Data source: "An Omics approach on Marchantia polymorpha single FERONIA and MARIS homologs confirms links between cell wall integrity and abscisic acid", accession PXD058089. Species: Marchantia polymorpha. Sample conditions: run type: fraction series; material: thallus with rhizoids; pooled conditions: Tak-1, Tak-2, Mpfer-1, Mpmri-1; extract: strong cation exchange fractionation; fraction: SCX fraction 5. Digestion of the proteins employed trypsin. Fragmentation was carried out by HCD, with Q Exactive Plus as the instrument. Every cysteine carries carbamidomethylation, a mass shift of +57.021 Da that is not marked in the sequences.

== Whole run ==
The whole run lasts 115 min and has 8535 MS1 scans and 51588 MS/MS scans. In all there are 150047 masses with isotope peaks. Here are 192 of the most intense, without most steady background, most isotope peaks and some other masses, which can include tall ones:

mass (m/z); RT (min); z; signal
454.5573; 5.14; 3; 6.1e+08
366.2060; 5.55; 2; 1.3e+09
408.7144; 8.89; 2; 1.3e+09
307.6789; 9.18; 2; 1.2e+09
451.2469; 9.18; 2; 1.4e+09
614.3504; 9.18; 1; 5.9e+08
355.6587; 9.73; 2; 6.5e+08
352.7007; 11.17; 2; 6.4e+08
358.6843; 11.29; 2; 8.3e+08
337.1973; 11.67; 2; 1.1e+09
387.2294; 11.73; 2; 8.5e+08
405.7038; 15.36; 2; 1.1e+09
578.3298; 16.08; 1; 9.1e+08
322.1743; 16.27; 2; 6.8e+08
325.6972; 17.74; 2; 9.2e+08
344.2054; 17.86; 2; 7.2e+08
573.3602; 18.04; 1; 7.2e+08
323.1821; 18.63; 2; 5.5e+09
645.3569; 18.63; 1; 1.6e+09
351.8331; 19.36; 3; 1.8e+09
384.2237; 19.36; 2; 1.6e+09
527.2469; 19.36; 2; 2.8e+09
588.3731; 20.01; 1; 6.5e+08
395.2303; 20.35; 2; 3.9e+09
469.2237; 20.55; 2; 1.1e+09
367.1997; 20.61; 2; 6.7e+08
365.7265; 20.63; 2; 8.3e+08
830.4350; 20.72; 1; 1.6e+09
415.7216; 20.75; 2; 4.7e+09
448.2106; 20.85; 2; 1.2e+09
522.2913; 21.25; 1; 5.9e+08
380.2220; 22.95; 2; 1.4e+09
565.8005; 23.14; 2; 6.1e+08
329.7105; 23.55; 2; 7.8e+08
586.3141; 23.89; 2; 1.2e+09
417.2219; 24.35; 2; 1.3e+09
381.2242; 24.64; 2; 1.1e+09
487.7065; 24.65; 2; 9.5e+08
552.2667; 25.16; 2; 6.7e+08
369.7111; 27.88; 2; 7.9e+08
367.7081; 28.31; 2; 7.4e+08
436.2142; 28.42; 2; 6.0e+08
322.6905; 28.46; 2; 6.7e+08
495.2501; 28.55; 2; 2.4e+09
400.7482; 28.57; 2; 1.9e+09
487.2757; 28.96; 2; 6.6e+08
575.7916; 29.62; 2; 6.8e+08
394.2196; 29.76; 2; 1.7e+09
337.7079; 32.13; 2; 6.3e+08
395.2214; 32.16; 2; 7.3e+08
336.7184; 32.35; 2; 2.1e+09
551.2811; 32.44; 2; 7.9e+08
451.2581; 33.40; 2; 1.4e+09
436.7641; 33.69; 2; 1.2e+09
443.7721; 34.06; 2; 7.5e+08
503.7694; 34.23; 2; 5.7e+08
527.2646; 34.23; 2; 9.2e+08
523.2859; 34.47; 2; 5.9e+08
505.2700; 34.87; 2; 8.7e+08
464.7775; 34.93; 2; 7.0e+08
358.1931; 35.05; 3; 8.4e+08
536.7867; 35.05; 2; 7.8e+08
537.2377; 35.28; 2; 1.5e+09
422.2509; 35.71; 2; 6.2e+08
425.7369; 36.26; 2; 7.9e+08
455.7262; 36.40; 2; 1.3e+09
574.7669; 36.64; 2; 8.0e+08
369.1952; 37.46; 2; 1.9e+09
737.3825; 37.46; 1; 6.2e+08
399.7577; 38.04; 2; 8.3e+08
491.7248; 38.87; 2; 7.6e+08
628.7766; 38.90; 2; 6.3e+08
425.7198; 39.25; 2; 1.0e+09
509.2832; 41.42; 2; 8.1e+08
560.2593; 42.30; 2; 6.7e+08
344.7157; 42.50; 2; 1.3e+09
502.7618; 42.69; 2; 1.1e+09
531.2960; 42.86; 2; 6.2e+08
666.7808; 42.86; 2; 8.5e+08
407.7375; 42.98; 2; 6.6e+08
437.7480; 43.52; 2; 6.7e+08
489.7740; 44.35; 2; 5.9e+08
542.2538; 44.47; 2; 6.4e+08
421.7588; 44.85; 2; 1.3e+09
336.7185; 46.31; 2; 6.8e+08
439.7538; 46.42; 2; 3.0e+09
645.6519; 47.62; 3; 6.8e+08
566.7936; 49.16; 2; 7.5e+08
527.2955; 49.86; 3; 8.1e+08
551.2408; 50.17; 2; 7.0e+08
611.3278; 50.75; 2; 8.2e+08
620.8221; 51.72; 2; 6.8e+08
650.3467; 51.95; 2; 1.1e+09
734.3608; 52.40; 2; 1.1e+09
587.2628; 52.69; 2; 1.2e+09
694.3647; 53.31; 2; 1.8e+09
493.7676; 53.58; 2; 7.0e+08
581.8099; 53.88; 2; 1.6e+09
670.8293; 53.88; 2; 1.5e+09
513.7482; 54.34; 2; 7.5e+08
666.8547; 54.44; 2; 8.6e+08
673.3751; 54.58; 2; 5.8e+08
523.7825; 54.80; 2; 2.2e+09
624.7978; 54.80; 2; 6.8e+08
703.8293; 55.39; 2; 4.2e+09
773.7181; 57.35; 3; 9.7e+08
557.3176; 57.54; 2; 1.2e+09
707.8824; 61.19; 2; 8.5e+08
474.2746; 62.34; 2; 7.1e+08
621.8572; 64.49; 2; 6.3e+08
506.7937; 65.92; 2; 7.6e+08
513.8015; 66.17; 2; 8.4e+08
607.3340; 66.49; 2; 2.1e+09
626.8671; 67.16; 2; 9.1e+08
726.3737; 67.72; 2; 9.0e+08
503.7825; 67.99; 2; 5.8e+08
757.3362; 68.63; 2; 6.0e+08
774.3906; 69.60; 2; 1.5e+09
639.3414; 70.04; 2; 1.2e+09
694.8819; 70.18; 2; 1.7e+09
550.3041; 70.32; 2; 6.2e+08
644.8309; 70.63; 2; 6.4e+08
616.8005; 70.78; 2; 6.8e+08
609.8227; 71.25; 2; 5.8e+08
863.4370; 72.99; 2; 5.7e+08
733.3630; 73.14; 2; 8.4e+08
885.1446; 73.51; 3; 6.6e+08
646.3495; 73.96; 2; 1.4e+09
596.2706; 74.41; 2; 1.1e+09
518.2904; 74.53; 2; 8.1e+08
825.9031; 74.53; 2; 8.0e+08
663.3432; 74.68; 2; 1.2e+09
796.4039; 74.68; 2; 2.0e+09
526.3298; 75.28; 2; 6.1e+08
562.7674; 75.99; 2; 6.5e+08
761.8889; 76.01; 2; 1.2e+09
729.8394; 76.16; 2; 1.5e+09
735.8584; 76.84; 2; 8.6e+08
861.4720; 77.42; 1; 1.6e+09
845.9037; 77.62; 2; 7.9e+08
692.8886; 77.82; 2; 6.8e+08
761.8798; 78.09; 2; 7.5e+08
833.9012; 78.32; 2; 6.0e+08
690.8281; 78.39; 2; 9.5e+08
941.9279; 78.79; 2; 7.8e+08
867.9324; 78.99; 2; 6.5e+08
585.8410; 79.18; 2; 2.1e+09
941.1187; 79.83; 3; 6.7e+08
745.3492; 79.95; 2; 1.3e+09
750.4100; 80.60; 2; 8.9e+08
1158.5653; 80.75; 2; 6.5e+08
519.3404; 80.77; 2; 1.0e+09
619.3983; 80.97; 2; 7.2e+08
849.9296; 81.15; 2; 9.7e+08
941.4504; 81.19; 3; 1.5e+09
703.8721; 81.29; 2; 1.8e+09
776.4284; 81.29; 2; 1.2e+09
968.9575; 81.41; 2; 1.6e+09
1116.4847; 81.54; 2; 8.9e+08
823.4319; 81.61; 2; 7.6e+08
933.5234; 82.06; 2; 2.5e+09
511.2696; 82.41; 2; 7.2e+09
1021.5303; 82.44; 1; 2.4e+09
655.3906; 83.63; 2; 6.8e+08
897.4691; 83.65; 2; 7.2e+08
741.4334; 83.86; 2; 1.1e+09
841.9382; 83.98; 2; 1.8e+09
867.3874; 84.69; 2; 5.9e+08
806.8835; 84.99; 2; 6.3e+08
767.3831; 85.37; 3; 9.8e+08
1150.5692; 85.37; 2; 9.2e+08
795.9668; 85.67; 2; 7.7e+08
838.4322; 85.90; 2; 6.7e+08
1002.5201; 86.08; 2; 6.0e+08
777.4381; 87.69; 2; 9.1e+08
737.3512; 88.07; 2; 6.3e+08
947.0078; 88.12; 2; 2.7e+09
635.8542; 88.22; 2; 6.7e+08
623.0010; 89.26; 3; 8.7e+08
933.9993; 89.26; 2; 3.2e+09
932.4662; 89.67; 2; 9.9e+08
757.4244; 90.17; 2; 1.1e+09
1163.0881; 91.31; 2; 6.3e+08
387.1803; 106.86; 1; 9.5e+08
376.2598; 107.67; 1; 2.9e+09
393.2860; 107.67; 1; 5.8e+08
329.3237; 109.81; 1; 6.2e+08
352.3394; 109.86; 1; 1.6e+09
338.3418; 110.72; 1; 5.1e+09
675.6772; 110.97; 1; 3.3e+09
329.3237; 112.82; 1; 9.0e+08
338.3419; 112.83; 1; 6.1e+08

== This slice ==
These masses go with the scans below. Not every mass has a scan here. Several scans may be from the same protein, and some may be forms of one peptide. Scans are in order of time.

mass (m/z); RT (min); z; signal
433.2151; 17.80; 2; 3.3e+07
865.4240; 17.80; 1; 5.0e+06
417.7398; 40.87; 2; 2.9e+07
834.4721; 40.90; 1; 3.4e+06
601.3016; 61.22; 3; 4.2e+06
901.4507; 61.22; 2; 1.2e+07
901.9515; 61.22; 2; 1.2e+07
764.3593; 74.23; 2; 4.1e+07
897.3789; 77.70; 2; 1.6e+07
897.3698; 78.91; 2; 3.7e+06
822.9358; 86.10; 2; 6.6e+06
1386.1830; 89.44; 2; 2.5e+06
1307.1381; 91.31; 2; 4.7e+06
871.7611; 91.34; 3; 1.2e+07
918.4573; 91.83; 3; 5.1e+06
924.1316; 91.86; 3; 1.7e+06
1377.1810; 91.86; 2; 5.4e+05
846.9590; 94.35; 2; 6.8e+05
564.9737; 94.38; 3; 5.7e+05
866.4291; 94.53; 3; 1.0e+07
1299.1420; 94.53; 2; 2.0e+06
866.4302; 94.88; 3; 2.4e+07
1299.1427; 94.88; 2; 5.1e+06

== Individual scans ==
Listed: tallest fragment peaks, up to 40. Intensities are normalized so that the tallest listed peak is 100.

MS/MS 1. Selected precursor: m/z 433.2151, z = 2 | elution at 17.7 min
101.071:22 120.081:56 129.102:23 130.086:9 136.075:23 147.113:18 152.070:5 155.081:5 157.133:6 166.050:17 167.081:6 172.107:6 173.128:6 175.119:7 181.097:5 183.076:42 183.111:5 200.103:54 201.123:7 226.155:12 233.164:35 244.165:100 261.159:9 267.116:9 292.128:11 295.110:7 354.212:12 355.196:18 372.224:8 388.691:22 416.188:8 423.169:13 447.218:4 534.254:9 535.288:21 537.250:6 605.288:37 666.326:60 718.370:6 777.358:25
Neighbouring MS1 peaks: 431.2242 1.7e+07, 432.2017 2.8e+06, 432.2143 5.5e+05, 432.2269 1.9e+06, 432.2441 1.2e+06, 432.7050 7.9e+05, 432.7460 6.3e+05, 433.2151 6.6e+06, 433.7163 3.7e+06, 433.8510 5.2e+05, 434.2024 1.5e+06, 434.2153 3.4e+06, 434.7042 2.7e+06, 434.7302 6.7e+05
Assigned peaks:
- 244.165: y2
- 666.326: y5
- 200.103: b2
- 183.076: b2-NH3
- 777.358: y6-NH3
- 129.102: y1-H2O
- 136.075: imm. Y
- 101.071: imm. Q
- 535.288: y4
- 355.196: y3-NH3
- 147.113: y1
- 423.169: internal QMY
- 226.155: y2-H2O
- 354.212: y3-H2O
- 292.128: internal YQ
- 267.116: internal MY-CO
- 130.086: y1-NH3
- 372.224: y3
- 295.110: internal MY
- 172.107: a2
Ranked matches:
  AQMYQPK 0.99
Source protein: Malic enzyme (Mp_7g17310, A0AAF6C0Q8)

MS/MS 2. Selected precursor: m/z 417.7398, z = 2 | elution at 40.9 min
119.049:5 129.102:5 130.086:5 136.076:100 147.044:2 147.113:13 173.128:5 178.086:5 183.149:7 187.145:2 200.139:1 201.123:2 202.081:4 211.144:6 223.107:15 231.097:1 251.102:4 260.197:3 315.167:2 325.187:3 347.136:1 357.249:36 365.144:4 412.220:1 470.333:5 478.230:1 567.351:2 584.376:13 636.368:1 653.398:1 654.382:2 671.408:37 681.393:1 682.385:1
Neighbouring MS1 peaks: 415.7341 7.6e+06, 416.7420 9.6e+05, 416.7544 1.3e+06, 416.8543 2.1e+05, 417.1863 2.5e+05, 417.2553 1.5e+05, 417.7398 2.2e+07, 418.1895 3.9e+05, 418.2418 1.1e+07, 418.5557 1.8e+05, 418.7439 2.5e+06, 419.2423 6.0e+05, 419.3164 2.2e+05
Assigned peaks:
- 136.076: imm. Y
- 671.408: y6
- 357.249: y3
- 223.107: a2
- 147.113: y1
- 584.376: y5
- 183.149: internal LP-CO
- 211.144: internal LP
- 470.333: y4
- 129.102: y1-H2O
- 130.086: y1-NH3
- 251.102: b2
- 202.081: internal SN
- 365.144: b3
- 260.197: y2
- 325.187: internal NLP
- 567.351: y5-NH3
- 654.382: y6-NH3
- 315.167: internal SNL
- 478.230: b4
- 412.220: internal SNLP
- 653.398: y6-H2O
- 347.136: b3-H2O
Ranked matches:
  YSNLPIK 0.99
Source protein: Malic enzyme (Mp_7g17310, A0AAF6C0Q8)

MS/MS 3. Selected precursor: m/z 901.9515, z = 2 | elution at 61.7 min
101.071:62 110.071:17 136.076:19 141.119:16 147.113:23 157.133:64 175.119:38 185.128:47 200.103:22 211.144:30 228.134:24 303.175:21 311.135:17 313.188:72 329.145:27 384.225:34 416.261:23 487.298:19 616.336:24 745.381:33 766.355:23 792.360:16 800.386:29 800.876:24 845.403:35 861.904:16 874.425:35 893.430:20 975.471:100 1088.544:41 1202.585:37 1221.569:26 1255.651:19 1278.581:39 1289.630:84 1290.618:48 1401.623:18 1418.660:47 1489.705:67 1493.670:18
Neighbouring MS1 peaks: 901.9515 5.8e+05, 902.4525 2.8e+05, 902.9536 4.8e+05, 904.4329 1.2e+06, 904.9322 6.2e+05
Assigned peaks:
- 975.471: y8
- 1289.630: y11
- 313.188: b3
- 1489.705: y13
- 157.133: a2
- 101.071: imm. Q
- 185.128: b2
- 1418.660: y12
- 1088.544: y9
- 175.119: y1
- 1202.585: y10
- 874.425: y7
- 384.225: b4
- 745.381: y6
- 800.386: y14-H2O²⁺
- 329.145: internal QAE
- 228.134: internal NL
- 800.876: y14-NH3²⁺
- 616.336: y5
- 416.261: y3
- 200.103: internal QA
- 303.175: y2
- 487.298: y4
- 1401.623: y12-NH3
- 311.135: internal QAE-H2O
Ranked matches:
  AIQAESNLTEEEALQR picked at isotope +1 0.99
Source protein: Malic enzyme (Mp_7g17310, A0AAF6C0Q8)

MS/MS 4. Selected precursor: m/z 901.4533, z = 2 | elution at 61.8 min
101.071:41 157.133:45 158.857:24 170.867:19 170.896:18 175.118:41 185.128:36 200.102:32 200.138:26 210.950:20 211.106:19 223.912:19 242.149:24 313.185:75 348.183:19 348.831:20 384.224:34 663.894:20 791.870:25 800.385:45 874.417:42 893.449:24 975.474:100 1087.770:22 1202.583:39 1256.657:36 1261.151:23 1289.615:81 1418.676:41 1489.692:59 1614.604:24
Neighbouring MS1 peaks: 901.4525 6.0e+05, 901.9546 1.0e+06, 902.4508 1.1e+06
Assigned peaks:
- 975.474: y8
- 1289.615: y11
- 313.185: b3
- 1489.692: y13
- 157.133: a2
- 800.385: y14-H2O²⁺
- 874.417: y7
- 101.071: imm. Q
- 1418.676: y12
- 175.118: y1
- 1202.583: y10
- 185.128: b2
- 384.224: b4
- 200.102: internal QA
- 242.149: internal IQ
Ranked matches:
  AIQAESNLTEEEALQR 0.99
Source protein: Malic enzyme (Mp_7g17310, A0AAF6C0Q8)

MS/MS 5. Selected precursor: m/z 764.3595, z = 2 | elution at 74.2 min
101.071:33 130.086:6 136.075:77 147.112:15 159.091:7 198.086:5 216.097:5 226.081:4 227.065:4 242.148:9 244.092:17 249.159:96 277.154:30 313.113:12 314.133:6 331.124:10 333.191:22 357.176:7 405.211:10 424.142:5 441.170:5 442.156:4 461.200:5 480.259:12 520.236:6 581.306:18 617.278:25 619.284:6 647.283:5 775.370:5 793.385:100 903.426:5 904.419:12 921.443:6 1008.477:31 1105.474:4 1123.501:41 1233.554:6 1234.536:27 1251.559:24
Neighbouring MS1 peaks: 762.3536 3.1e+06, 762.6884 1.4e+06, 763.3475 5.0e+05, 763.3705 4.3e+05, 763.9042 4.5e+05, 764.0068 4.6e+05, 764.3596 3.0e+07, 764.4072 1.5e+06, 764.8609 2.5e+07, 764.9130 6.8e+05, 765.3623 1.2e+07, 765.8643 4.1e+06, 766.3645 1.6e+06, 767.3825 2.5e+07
Assigned peaks:
- 793.385: y6
- 249.159: a2
- 136.075: imm. Y
- 1123.501: y9
- 101.071: imm. Q
- 1008.477: y8
- 277.154: b2
- 1234.536: y10-NH3
- 617.278: y10-H2O²⁺
- 1251.559: y10
- 333.191: y2
- 581.306: y4
- 244.092: internal QD
- 147.112: y1
- 480.259: y3
- 904.419: y7-NH3
- 313.113: internal QDS-H2O
- 405.211: b3
- 331.124: internal QDS
- 242.148: internal LQ
- 159.091: imm. W
- 357.176: internal LQD
- 520.236: b4
- 1233.554: y10-H2O
- 921.443: y7
- 130.086: y1-NH3
- 314.133: internal PDT
- 461.200: internal PDTF
- 198.086: internal SQ-H2O
- 647.283: internal PDTFW
- 216.097: internal SQ
- 775.370: y6-H2O
- 903.426: y7-H2O
Ranked matches:
  YLQDSQPDTFWK 0.99
Source protein: Malic enzyme (Mp_7g17310, A0AAF6C0Q8)

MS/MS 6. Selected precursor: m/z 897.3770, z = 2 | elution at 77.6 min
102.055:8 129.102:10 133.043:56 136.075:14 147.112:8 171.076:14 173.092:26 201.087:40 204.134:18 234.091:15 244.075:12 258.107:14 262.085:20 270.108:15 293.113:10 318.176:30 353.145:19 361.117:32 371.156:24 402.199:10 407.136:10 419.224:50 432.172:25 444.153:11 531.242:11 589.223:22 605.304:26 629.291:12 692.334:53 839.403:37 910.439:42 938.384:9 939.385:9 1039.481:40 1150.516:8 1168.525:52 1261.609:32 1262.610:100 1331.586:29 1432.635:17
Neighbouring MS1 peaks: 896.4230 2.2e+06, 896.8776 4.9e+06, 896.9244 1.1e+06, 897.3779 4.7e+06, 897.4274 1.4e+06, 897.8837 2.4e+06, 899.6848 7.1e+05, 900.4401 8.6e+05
Assigned peaks:
- 133.043: imm. C(cam)
- 692.334: y6
- 1168.525: y10
- 419.224: y4
- 910.439: y8
- 1039.481: y9
- 201.087: b2
- 839.403: y7
- 361.117: b3
- 318.176: y3
- 1331.586: y11
- 173.092: a2
- 605.304: y5
- 262.085: internal CT
- 204.134: y2
- 1432.635: y12
- 234.091: internal CT-CO
- 136.075: imm. Y
- 244.075: internal CT-H2O
- 444.153: b4-H2O
- 402.199: y4-NH3
- 293.113: internal YE
- 129.102: y1-H2O
- 1150.516: y10-H2O
- 147.112: y1
- 102.055: imm. E
Ranked matches:
  AECTYEEAFSWTNGK picked at isotope +1 0.99
Source protein: Malic enzyme (Mp_7g17310, A0AAF6C0Q8)

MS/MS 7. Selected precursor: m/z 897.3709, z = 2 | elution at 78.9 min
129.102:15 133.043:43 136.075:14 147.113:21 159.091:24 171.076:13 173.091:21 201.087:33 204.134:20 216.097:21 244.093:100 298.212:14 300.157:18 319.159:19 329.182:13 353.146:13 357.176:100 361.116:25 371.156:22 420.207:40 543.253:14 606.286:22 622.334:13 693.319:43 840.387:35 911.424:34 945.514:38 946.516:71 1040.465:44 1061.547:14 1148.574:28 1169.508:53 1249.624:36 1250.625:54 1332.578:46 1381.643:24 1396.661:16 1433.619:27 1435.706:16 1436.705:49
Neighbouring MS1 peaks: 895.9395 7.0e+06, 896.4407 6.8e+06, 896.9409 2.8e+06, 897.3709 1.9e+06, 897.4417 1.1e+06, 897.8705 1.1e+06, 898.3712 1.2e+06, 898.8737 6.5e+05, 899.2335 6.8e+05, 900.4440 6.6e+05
Assigned peaks:
- 1169.508: y10
- 1332.578: y11
- 1040.465: y9
- 133.043: imm. C(cam)
- 693.319: y6
- 420.207: y4
- 840.387: y7
- 911.424: y8
- 201.087: b2
- 1433.619: y12
- 361.116: b3
- 159.091: imm. W
- 606.286: y5
- 147.113: y1
- 173.091: a2
- 204.134: y2
- 319.159: y3
- 129.102: y1-H2O
- 136.075: imm. Y
Ranked matches:
  AECTYEEAFSWTN[+0.9840]GK 0.99
Source protein: Malic enzyme (Mp_7g17310, A0AAF6C0Q8)

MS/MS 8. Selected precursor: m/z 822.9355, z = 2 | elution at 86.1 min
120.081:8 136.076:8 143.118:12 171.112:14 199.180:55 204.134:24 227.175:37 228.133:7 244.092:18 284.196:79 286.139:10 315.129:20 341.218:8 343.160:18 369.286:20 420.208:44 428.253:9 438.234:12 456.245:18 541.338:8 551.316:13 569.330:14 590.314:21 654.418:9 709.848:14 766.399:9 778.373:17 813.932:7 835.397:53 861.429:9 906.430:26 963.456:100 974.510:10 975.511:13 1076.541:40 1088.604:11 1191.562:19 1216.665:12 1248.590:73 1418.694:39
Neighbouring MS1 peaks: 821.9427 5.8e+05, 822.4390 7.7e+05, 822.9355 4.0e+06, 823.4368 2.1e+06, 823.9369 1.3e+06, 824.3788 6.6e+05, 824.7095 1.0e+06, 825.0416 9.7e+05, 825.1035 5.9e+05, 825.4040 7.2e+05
Assigned peaks:
- 963.456: y11
- 284.196: b3
- 1248.590: y14
- 199.180: a2
- 835.397: y9
- 420.208: y4
- 1076.541: y12
- 1418.694: y16
- 227.175: b2
- 906.430: y10
- 204.134: y2
- 590.314: y6
- 1191.562: y13
- 343.160: internal GLGD
- 778.373: y8
- 569.330: b6
- 171.112: internal LG
- 709.848: y16²⁺
- 551.316: b6-H2O
- 143.118: internal LG-CO
- 286.139: internal LGD
- 766.399: y17²⁺
- 341.218: internal LGLG
- 228.133: internal GLG
- 813.932: precursor-H2O²⁺
Ranked matches:
  ILGLGDLGAGGMGISEGK 0.99
Source protein: Malic enzyme (Mp_7g17310, A0AAF6C0Q8)

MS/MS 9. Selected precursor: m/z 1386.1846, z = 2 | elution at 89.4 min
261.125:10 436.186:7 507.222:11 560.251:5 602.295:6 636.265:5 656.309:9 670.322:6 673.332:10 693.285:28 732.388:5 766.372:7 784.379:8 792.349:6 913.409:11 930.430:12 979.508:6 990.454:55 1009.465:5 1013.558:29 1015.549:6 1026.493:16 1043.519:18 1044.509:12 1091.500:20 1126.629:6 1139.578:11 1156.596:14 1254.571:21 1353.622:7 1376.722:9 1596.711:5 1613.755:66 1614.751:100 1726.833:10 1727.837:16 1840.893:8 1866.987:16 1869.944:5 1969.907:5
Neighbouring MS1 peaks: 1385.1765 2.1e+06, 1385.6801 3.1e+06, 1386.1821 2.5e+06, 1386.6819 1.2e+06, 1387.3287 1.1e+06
Assigned peaks:
- 1614.751: y14 M+1
- 1613.755: y14
- 990.454: y9
- 693.285: y6
- 1254.571: y11
- 1091.500: y10
- 1043.519: b9
- 1026.493: b9-NH3
- 1727.837: y15 M+1
- 1156.596: b10
- 930.430: b8
- 507.222: y4
- 1139.578: b10-NH3
- 913.409: b8-NH3
- 261.125: b2
- 1726.833: y15
- 673.332: b6
- 656.309: b6-NH3
- 1353.622: y12
- 436.186: y3
- 792.349: y7
- 602.295: b5
- 1596.711: y14-NH3
- 636.265: y5
Ranked matches:
  LM[+15.9949]INNAQELLPYVYTPTVGEACEK picked at isotope +2 0.99
Source protein: Malic enzyme (Mp_7g17310, A0AAF6C0Q8)

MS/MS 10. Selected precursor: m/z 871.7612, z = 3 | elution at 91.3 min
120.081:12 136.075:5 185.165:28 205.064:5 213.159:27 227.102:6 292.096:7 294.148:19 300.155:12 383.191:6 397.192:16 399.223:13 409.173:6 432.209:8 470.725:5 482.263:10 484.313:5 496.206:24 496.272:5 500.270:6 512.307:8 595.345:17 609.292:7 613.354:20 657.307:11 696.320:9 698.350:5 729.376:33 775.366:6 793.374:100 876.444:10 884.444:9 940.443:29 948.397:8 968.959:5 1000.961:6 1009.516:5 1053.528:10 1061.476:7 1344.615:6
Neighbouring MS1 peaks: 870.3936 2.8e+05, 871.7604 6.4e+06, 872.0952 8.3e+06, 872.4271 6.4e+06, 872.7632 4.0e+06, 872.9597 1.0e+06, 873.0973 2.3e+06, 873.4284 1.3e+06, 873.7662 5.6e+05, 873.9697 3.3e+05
Assigned peaks:
- 793.374: y7
- 729.376: y7-CH4SO
- 940.443: y8
- 185.165: a2
- 213.159: b2
- 496.206: y4
- 613.354: b6
- 294.148: y2
- 595.345: b6-H2O
- 397.192: y7²⁺
- 399.223: b4
- 300.155: internal LAD
- 120.081: imm. F
- 657.307: internal PESTLE
- 876.444: y8-CH4SO
- 1053.528: y9
- 696.320: y6
- 512.307: b5
- 432.209: y4-CH4SO
- 292.096: internal SGM[+15.9949]
- 609.292: y5
- 409.173: y3
- 1344.615: y12
- 775.366: y7-H2O
- 227.102: internal PE
- 1000.961: y18²⁺
- 470.725: y8²⁺
- 205.064: internal GM[+15.9949]
- 1009.516: b10-H2O
- 968.959: y18-CH4SO²⁺
- 484.313: a5
Ranked matches:
  VLADLTPESTLESGM[+15.9949]LFPSISDM[+15.9949]K 0.99
Source protein: Malic enzyme (Mp_7g17310, A0AAF6C0Q8)

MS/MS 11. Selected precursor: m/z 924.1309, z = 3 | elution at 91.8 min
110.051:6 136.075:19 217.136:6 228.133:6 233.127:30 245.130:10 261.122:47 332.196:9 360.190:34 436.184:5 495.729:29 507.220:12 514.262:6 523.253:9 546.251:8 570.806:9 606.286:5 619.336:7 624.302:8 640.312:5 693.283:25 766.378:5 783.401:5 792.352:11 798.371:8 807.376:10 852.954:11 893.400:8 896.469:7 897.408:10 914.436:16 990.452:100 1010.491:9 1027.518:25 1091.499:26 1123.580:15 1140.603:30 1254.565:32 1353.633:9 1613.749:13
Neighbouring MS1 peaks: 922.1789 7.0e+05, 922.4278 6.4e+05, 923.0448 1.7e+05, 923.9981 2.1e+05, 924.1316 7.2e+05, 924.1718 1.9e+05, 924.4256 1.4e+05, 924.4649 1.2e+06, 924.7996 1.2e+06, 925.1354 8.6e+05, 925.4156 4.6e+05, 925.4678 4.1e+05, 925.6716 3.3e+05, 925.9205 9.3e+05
Assigned peaks:
- 990.452: y9
- 1254.565: y11
- 1140.603: b10
- 495.729: y9²⁺
- 1091.499: y10
- 693.283: y6
- 1027.518: b9
- 136.075: imm. Y
- 914.436: b8
- 1123.580: b10-NH3
- 507.220: y4
- 792.352: y7
- 245.130: b2
- 897.408: b8-NH3
- 1353.633: y12
- 1010.491: b9-NH3
- 893.400: y8
- 546.251: y10²⁺
- 217.136: a2
- 228.133: internal IN
- 436.184: y3
- 640.312: b6-NH3
Ranked matches:
  LMINNAQELLP[+15.9949]YVYTPTVGEACEK picked at isotope +1 0.90
Source protein: Malic enzyme (Mp_7g17310, A0AAF6C0Q8)

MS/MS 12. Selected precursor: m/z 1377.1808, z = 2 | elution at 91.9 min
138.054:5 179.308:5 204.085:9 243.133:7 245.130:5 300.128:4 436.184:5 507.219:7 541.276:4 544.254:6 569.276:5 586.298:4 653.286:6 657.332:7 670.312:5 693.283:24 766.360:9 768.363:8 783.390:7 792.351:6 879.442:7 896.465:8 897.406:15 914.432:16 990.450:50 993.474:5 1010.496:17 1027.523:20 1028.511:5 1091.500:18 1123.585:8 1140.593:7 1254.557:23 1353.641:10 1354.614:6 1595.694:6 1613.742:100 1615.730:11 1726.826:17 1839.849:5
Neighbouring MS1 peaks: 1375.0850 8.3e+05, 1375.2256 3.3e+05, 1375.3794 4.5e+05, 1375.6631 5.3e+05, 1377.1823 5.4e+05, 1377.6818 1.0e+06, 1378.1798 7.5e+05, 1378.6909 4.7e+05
Assigned peaks:
- 1613.742: y14
- 990.450: y9
- 693.283: y6
- 1254.557: y11
- 1027.523: b9
- 1091.500: y10
- 1726.826: y15
- 1010.496: b9-NH3
- 914.432: b8
- 897.406: b8-NH3
- 1123.585: b10-NH3
- 768.363: b7-NH3
- 1140.593: b10
- 657.332: b6
- 243.133: internal EL
- 507.219: y4
- 792.351: y7
- 569.276: b5-NH3
- 245.130: b2
- 436.184: y3
- 586.298: b5
- 300.128: internal NNA
Ranked matches:
  LMINNAQELLPYVYTPTVGEACEK 0.99
Source protein: Malic enzyme (Mp_7g17310, A0AAF6C0Q8)

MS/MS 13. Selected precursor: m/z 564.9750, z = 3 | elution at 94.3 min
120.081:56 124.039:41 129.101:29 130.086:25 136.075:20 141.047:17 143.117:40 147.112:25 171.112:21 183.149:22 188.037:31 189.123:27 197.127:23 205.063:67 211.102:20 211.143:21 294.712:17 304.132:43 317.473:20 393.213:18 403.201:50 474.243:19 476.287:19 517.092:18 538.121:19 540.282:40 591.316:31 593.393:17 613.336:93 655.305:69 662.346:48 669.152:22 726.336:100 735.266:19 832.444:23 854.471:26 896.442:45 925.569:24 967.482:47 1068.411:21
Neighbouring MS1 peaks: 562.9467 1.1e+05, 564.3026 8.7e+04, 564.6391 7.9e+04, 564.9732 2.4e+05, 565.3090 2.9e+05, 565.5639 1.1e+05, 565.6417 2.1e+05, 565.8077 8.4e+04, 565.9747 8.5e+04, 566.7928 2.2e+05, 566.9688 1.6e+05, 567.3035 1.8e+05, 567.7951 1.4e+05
Assigned peaks:
- 726.336: y6
- 613.336: b6
- 655.305: y5
- 205.063: b2
- 120.081: imm. F
- 403.201: b4
- 662.346: y6-CH4SO
- 967.482: y9
- 896.442: y8
- 304.132: b3
- 540.282: y4
- 143.117: internal GI-CO
- 129.101: y1-H2O
- 854.471: b9
- 147.112: y1
- 130.086: y1-NH3
- 197.127: internal VP
- 183.149: internal PL-CO
- 171.112: internal GI
- 211.143: internal PL
- 476.287: y4-CH4SO
- 393.213: y3
Ranked matches:
  GM[+15.9949]VVPLIAGIADFM[+15.9949]VK 0.99
Source protein: Malic enzyme (Mp_7g17310, A0AAF6C0Q8)

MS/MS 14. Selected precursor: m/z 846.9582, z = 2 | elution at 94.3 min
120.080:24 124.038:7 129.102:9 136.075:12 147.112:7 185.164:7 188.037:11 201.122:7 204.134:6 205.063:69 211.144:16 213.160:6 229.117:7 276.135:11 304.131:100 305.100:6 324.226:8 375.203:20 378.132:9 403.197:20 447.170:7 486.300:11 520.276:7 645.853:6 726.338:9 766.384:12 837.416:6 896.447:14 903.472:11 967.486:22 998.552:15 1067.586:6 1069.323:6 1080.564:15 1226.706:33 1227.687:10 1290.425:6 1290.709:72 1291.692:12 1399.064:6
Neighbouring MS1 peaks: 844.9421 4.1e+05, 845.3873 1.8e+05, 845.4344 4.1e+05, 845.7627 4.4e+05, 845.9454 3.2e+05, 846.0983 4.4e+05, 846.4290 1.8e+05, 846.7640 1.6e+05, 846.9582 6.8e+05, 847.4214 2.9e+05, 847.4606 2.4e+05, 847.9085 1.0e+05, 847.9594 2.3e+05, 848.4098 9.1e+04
Same neutral mass as scan 13, at another charge and at about the same time. Shared peaks include that scan's b2, b3, b4, y1, y6, y8 and y9.
Assigned peaks:
- 304.131: b3
- 1290.709: y12
- 205.063: b2
- 1226.706: y12-CH4SO
- 120.080: imm. F
- 967.486: y9
- 375.203: y3-H2O
- 403.197: b4
- 211.144: internal PL
- 1080.564: y10
- 896.447: y8
- 276.135: a3
- 129.102: y1-H2O
- 726.338: y6
- 324.226: internal PLI
- 147.112: y1
- 645.853: y12²⁺
Ranked matches:
  GM[+15.9949]VVPLIAGIADFM[+15.9949]VK 0.99
Source protein: Malic enzyme (Mp_7g17310, A0AAF6C0Q8)

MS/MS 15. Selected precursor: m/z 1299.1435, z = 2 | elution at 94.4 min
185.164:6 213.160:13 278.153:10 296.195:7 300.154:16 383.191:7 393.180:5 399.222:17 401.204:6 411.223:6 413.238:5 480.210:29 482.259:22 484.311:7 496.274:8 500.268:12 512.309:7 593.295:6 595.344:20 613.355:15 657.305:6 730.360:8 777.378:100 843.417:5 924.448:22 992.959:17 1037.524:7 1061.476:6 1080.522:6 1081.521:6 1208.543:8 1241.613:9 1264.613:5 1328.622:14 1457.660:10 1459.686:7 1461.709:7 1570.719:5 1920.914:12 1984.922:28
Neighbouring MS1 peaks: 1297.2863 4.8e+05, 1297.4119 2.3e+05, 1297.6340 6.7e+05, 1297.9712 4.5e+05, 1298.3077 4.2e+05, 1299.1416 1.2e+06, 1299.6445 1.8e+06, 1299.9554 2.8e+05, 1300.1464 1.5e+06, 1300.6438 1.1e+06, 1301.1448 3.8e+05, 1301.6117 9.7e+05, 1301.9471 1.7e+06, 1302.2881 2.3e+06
Compared with scan 10, the neutral mass is about 15.99 Da lighter. The peaks in common include scan 10's b2, b4, b5 and b6. Moved by the same mass: that scan's y2 to 278.153, y3 to 393.180, y4 to 480.210, y5 to 593.295, y7 to 777.378.
Assigned peaks:
- 777.378: y7
- 480.210: y4
- 1984.922: y18
- 924.448: y8
- 595.344: b6-H2O
- 399.222: b4
- 992.959: y18²⁺
- 300.154: internal LAD
- 613.355: b6
- 1328.622: y12
- 213.160: b2
- 1920.914: y18-CH4SO
- 1457.660: y13
- 278.153: y2
- 512.309: b5
- 484.311: a5
- 1037.524: y9
- 185.164: a2
- 593.295: y5
- 657.305: internal PESTLE
- 401.204: internal ADLT
- 393.180: y3
- 413.238: internal LADL
- 1264.613: y12-CH4SO
Ranked matches:
  VLADLTPESTLESGM[+15.9949]LFPSISDMK 0.99
Source protein: Malic enzyme (Mp_7g17310, A0AAF6C0Q8)

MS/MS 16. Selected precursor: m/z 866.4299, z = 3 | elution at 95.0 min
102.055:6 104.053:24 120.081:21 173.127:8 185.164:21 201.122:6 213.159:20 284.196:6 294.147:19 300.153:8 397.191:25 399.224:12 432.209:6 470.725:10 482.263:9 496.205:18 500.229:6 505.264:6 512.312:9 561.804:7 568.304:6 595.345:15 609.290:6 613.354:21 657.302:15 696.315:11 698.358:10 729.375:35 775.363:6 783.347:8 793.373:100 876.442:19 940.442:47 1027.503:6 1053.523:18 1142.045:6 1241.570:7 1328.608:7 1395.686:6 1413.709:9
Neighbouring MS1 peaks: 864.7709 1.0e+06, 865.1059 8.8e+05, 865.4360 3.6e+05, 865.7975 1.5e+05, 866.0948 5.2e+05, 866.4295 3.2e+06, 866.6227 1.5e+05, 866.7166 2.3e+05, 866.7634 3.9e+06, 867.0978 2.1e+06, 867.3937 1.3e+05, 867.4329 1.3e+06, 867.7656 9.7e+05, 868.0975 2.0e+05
The same neutral mass as scan 15, in a different charge state. A modification may sit on another residue here, which would move the fragments between the two sites. Recurring here: scan 15's b2, b4, b5, b6 and y12.
Assigned peaks:
- 793.373: y7
- 940.442: y8
- 729.375: y7-CH4SO
- 397.191: y7²⁺
- 104.053: imm. M
- 120.081: imm. F
- 613.354: b6
- 185.164: a2
- 213.159: b2
- 876.442: y8-CH4SO
- 294.147: y2
- 496.205: y4
- 1053.523: y9
- 595.345: b6-H2O
- 399.224: b4
- 696.315: y6
- 470.725: y8²⁺
- 512.312: b5
- 1413.709: b14
- 300.153: internal LAD
- 173.127: internal SI-CO
- 1328.608: y12
- 284.196: b3
- 1395.686: b14-H2O
- 609.290: y5
- 201.122: internal SI
- 102.055: imm. E
- 775.363: y7-H2O
- 432.209: y4-CH4SO
Ranked matches:
  VLADLTPESTLESGMLFPSISDM[+15.9949]K 0.99
Source protein: Malic enzyme (Mp_7g17310, A0AAF6C0Q8)

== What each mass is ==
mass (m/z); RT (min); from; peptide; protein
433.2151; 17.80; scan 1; AQMYQPK; Malic enzyme (A0AAF6C0Q8)
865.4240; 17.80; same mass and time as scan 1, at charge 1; AQMYQPK; Malic enzyme (A0AAF6C0Q8)
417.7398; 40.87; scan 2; YSNLPIK; Malic enzyme (A0AAF6C0Q8)
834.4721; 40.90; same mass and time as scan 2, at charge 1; YSNLPIK; Malic enzyme (A0AAF6C0Q8)
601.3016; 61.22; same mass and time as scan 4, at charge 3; AIQAESNLTEEEALQR; Malic enzyme (A0AAF6C0Q8)
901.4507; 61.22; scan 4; AIQAESNLTEEEALQR; Malic enzyme (A0AAF6C0Q8)
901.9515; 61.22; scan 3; AIQAESNLTEEEALQR picked at isotope +1; Malic enzyme (A0AAF6C0Q8)
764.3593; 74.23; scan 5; YLQDSQPDTFWK; Malic enzyme (A0AAF6C0Q8)
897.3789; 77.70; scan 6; AECTYEEAFSWTNGK picked at isotope +1; Malic enzyme (A0AAF6C0Q8)
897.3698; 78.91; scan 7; AECTYEEAFSWTN[+0.9840]GK; Malic enzyme (A0AAF6C0Q8)
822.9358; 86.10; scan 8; ILGLGDLGAGGMGISEGK; Malic enzyme (A0AAF6C0Q8)
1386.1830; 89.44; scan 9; LM[+15.9949]INNAQELLPYVYTPTVGEACEK picked at isotope +2; Malic enzyme (A0AAF6C0Q8)
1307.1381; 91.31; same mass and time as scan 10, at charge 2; VLADLTPESTLESGM[+15.9949]LFPSISDM[+15.9949]K; Malic enzyme (A0AAF6C0Q8)
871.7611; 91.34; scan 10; VLADLTPESTLESGM[+15.9949]LFPSISDM[+15.9949]K; Malic enzyme (A0AAF6C0Q8)
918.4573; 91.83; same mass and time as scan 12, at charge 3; LMINNAQELLPYVYTPTVGEACEK; Malic enzyme (A0AAF6C0Q8)
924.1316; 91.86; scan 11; LMINNAQELLP[+15.9949]YVYTPTVGEACEK picked at isotope +1; Malic enzyme (A0AAF6C0Q8)
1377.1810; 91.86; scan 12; LMINNAQELLPYVYTPTVGEACEK; Malic enzyme (A0AAF6C0Q8)
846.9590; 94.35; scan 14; GM[+15.9949]VVPLIAGIADFM[+15.9949]VK; Malic enzyme (A0AAF6C0Q8)
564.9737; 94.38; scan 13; GM[+15.9949]VVPLIAGIADFM[+15.9949]VK; Malic enzyme (A0AAF6C0Q8)
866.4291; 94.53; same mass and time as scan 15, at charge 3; VLADLTPESTLESGM[+15.9949]LFPSISDMK; Malic enzyme (A0AAF6C0Q8)
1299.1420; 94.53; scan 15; VLADLTPESTLESGM[+15.9949]LFPSISDMK; Malic enzyme (A0AAF6C0Q8)
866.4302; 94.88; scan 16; VLADLTPESTLESGMLFPSISDM[+15.9949]K; Malic enzyme (A0AAF6C0Q8)
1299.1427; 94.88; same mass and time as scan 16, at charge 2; VLADLTPESTLESGMLFPSISDM[+15.9949]K; Malic enzyme (A0AAF6C0Q8)

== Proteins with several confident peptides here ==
- Scans 1, 2, 3, 4, 5, 6, 7, 8, 9, 10, 11, 12, 13, 14, 15 and 16: 9 peptides of Malic enzyme (Mp_7g17310, A0AAF6C0Q8). These scans cover residues 264-279, 362-376, 433-472, 491-497, 541-583 and 620-637 of its 1019 residues.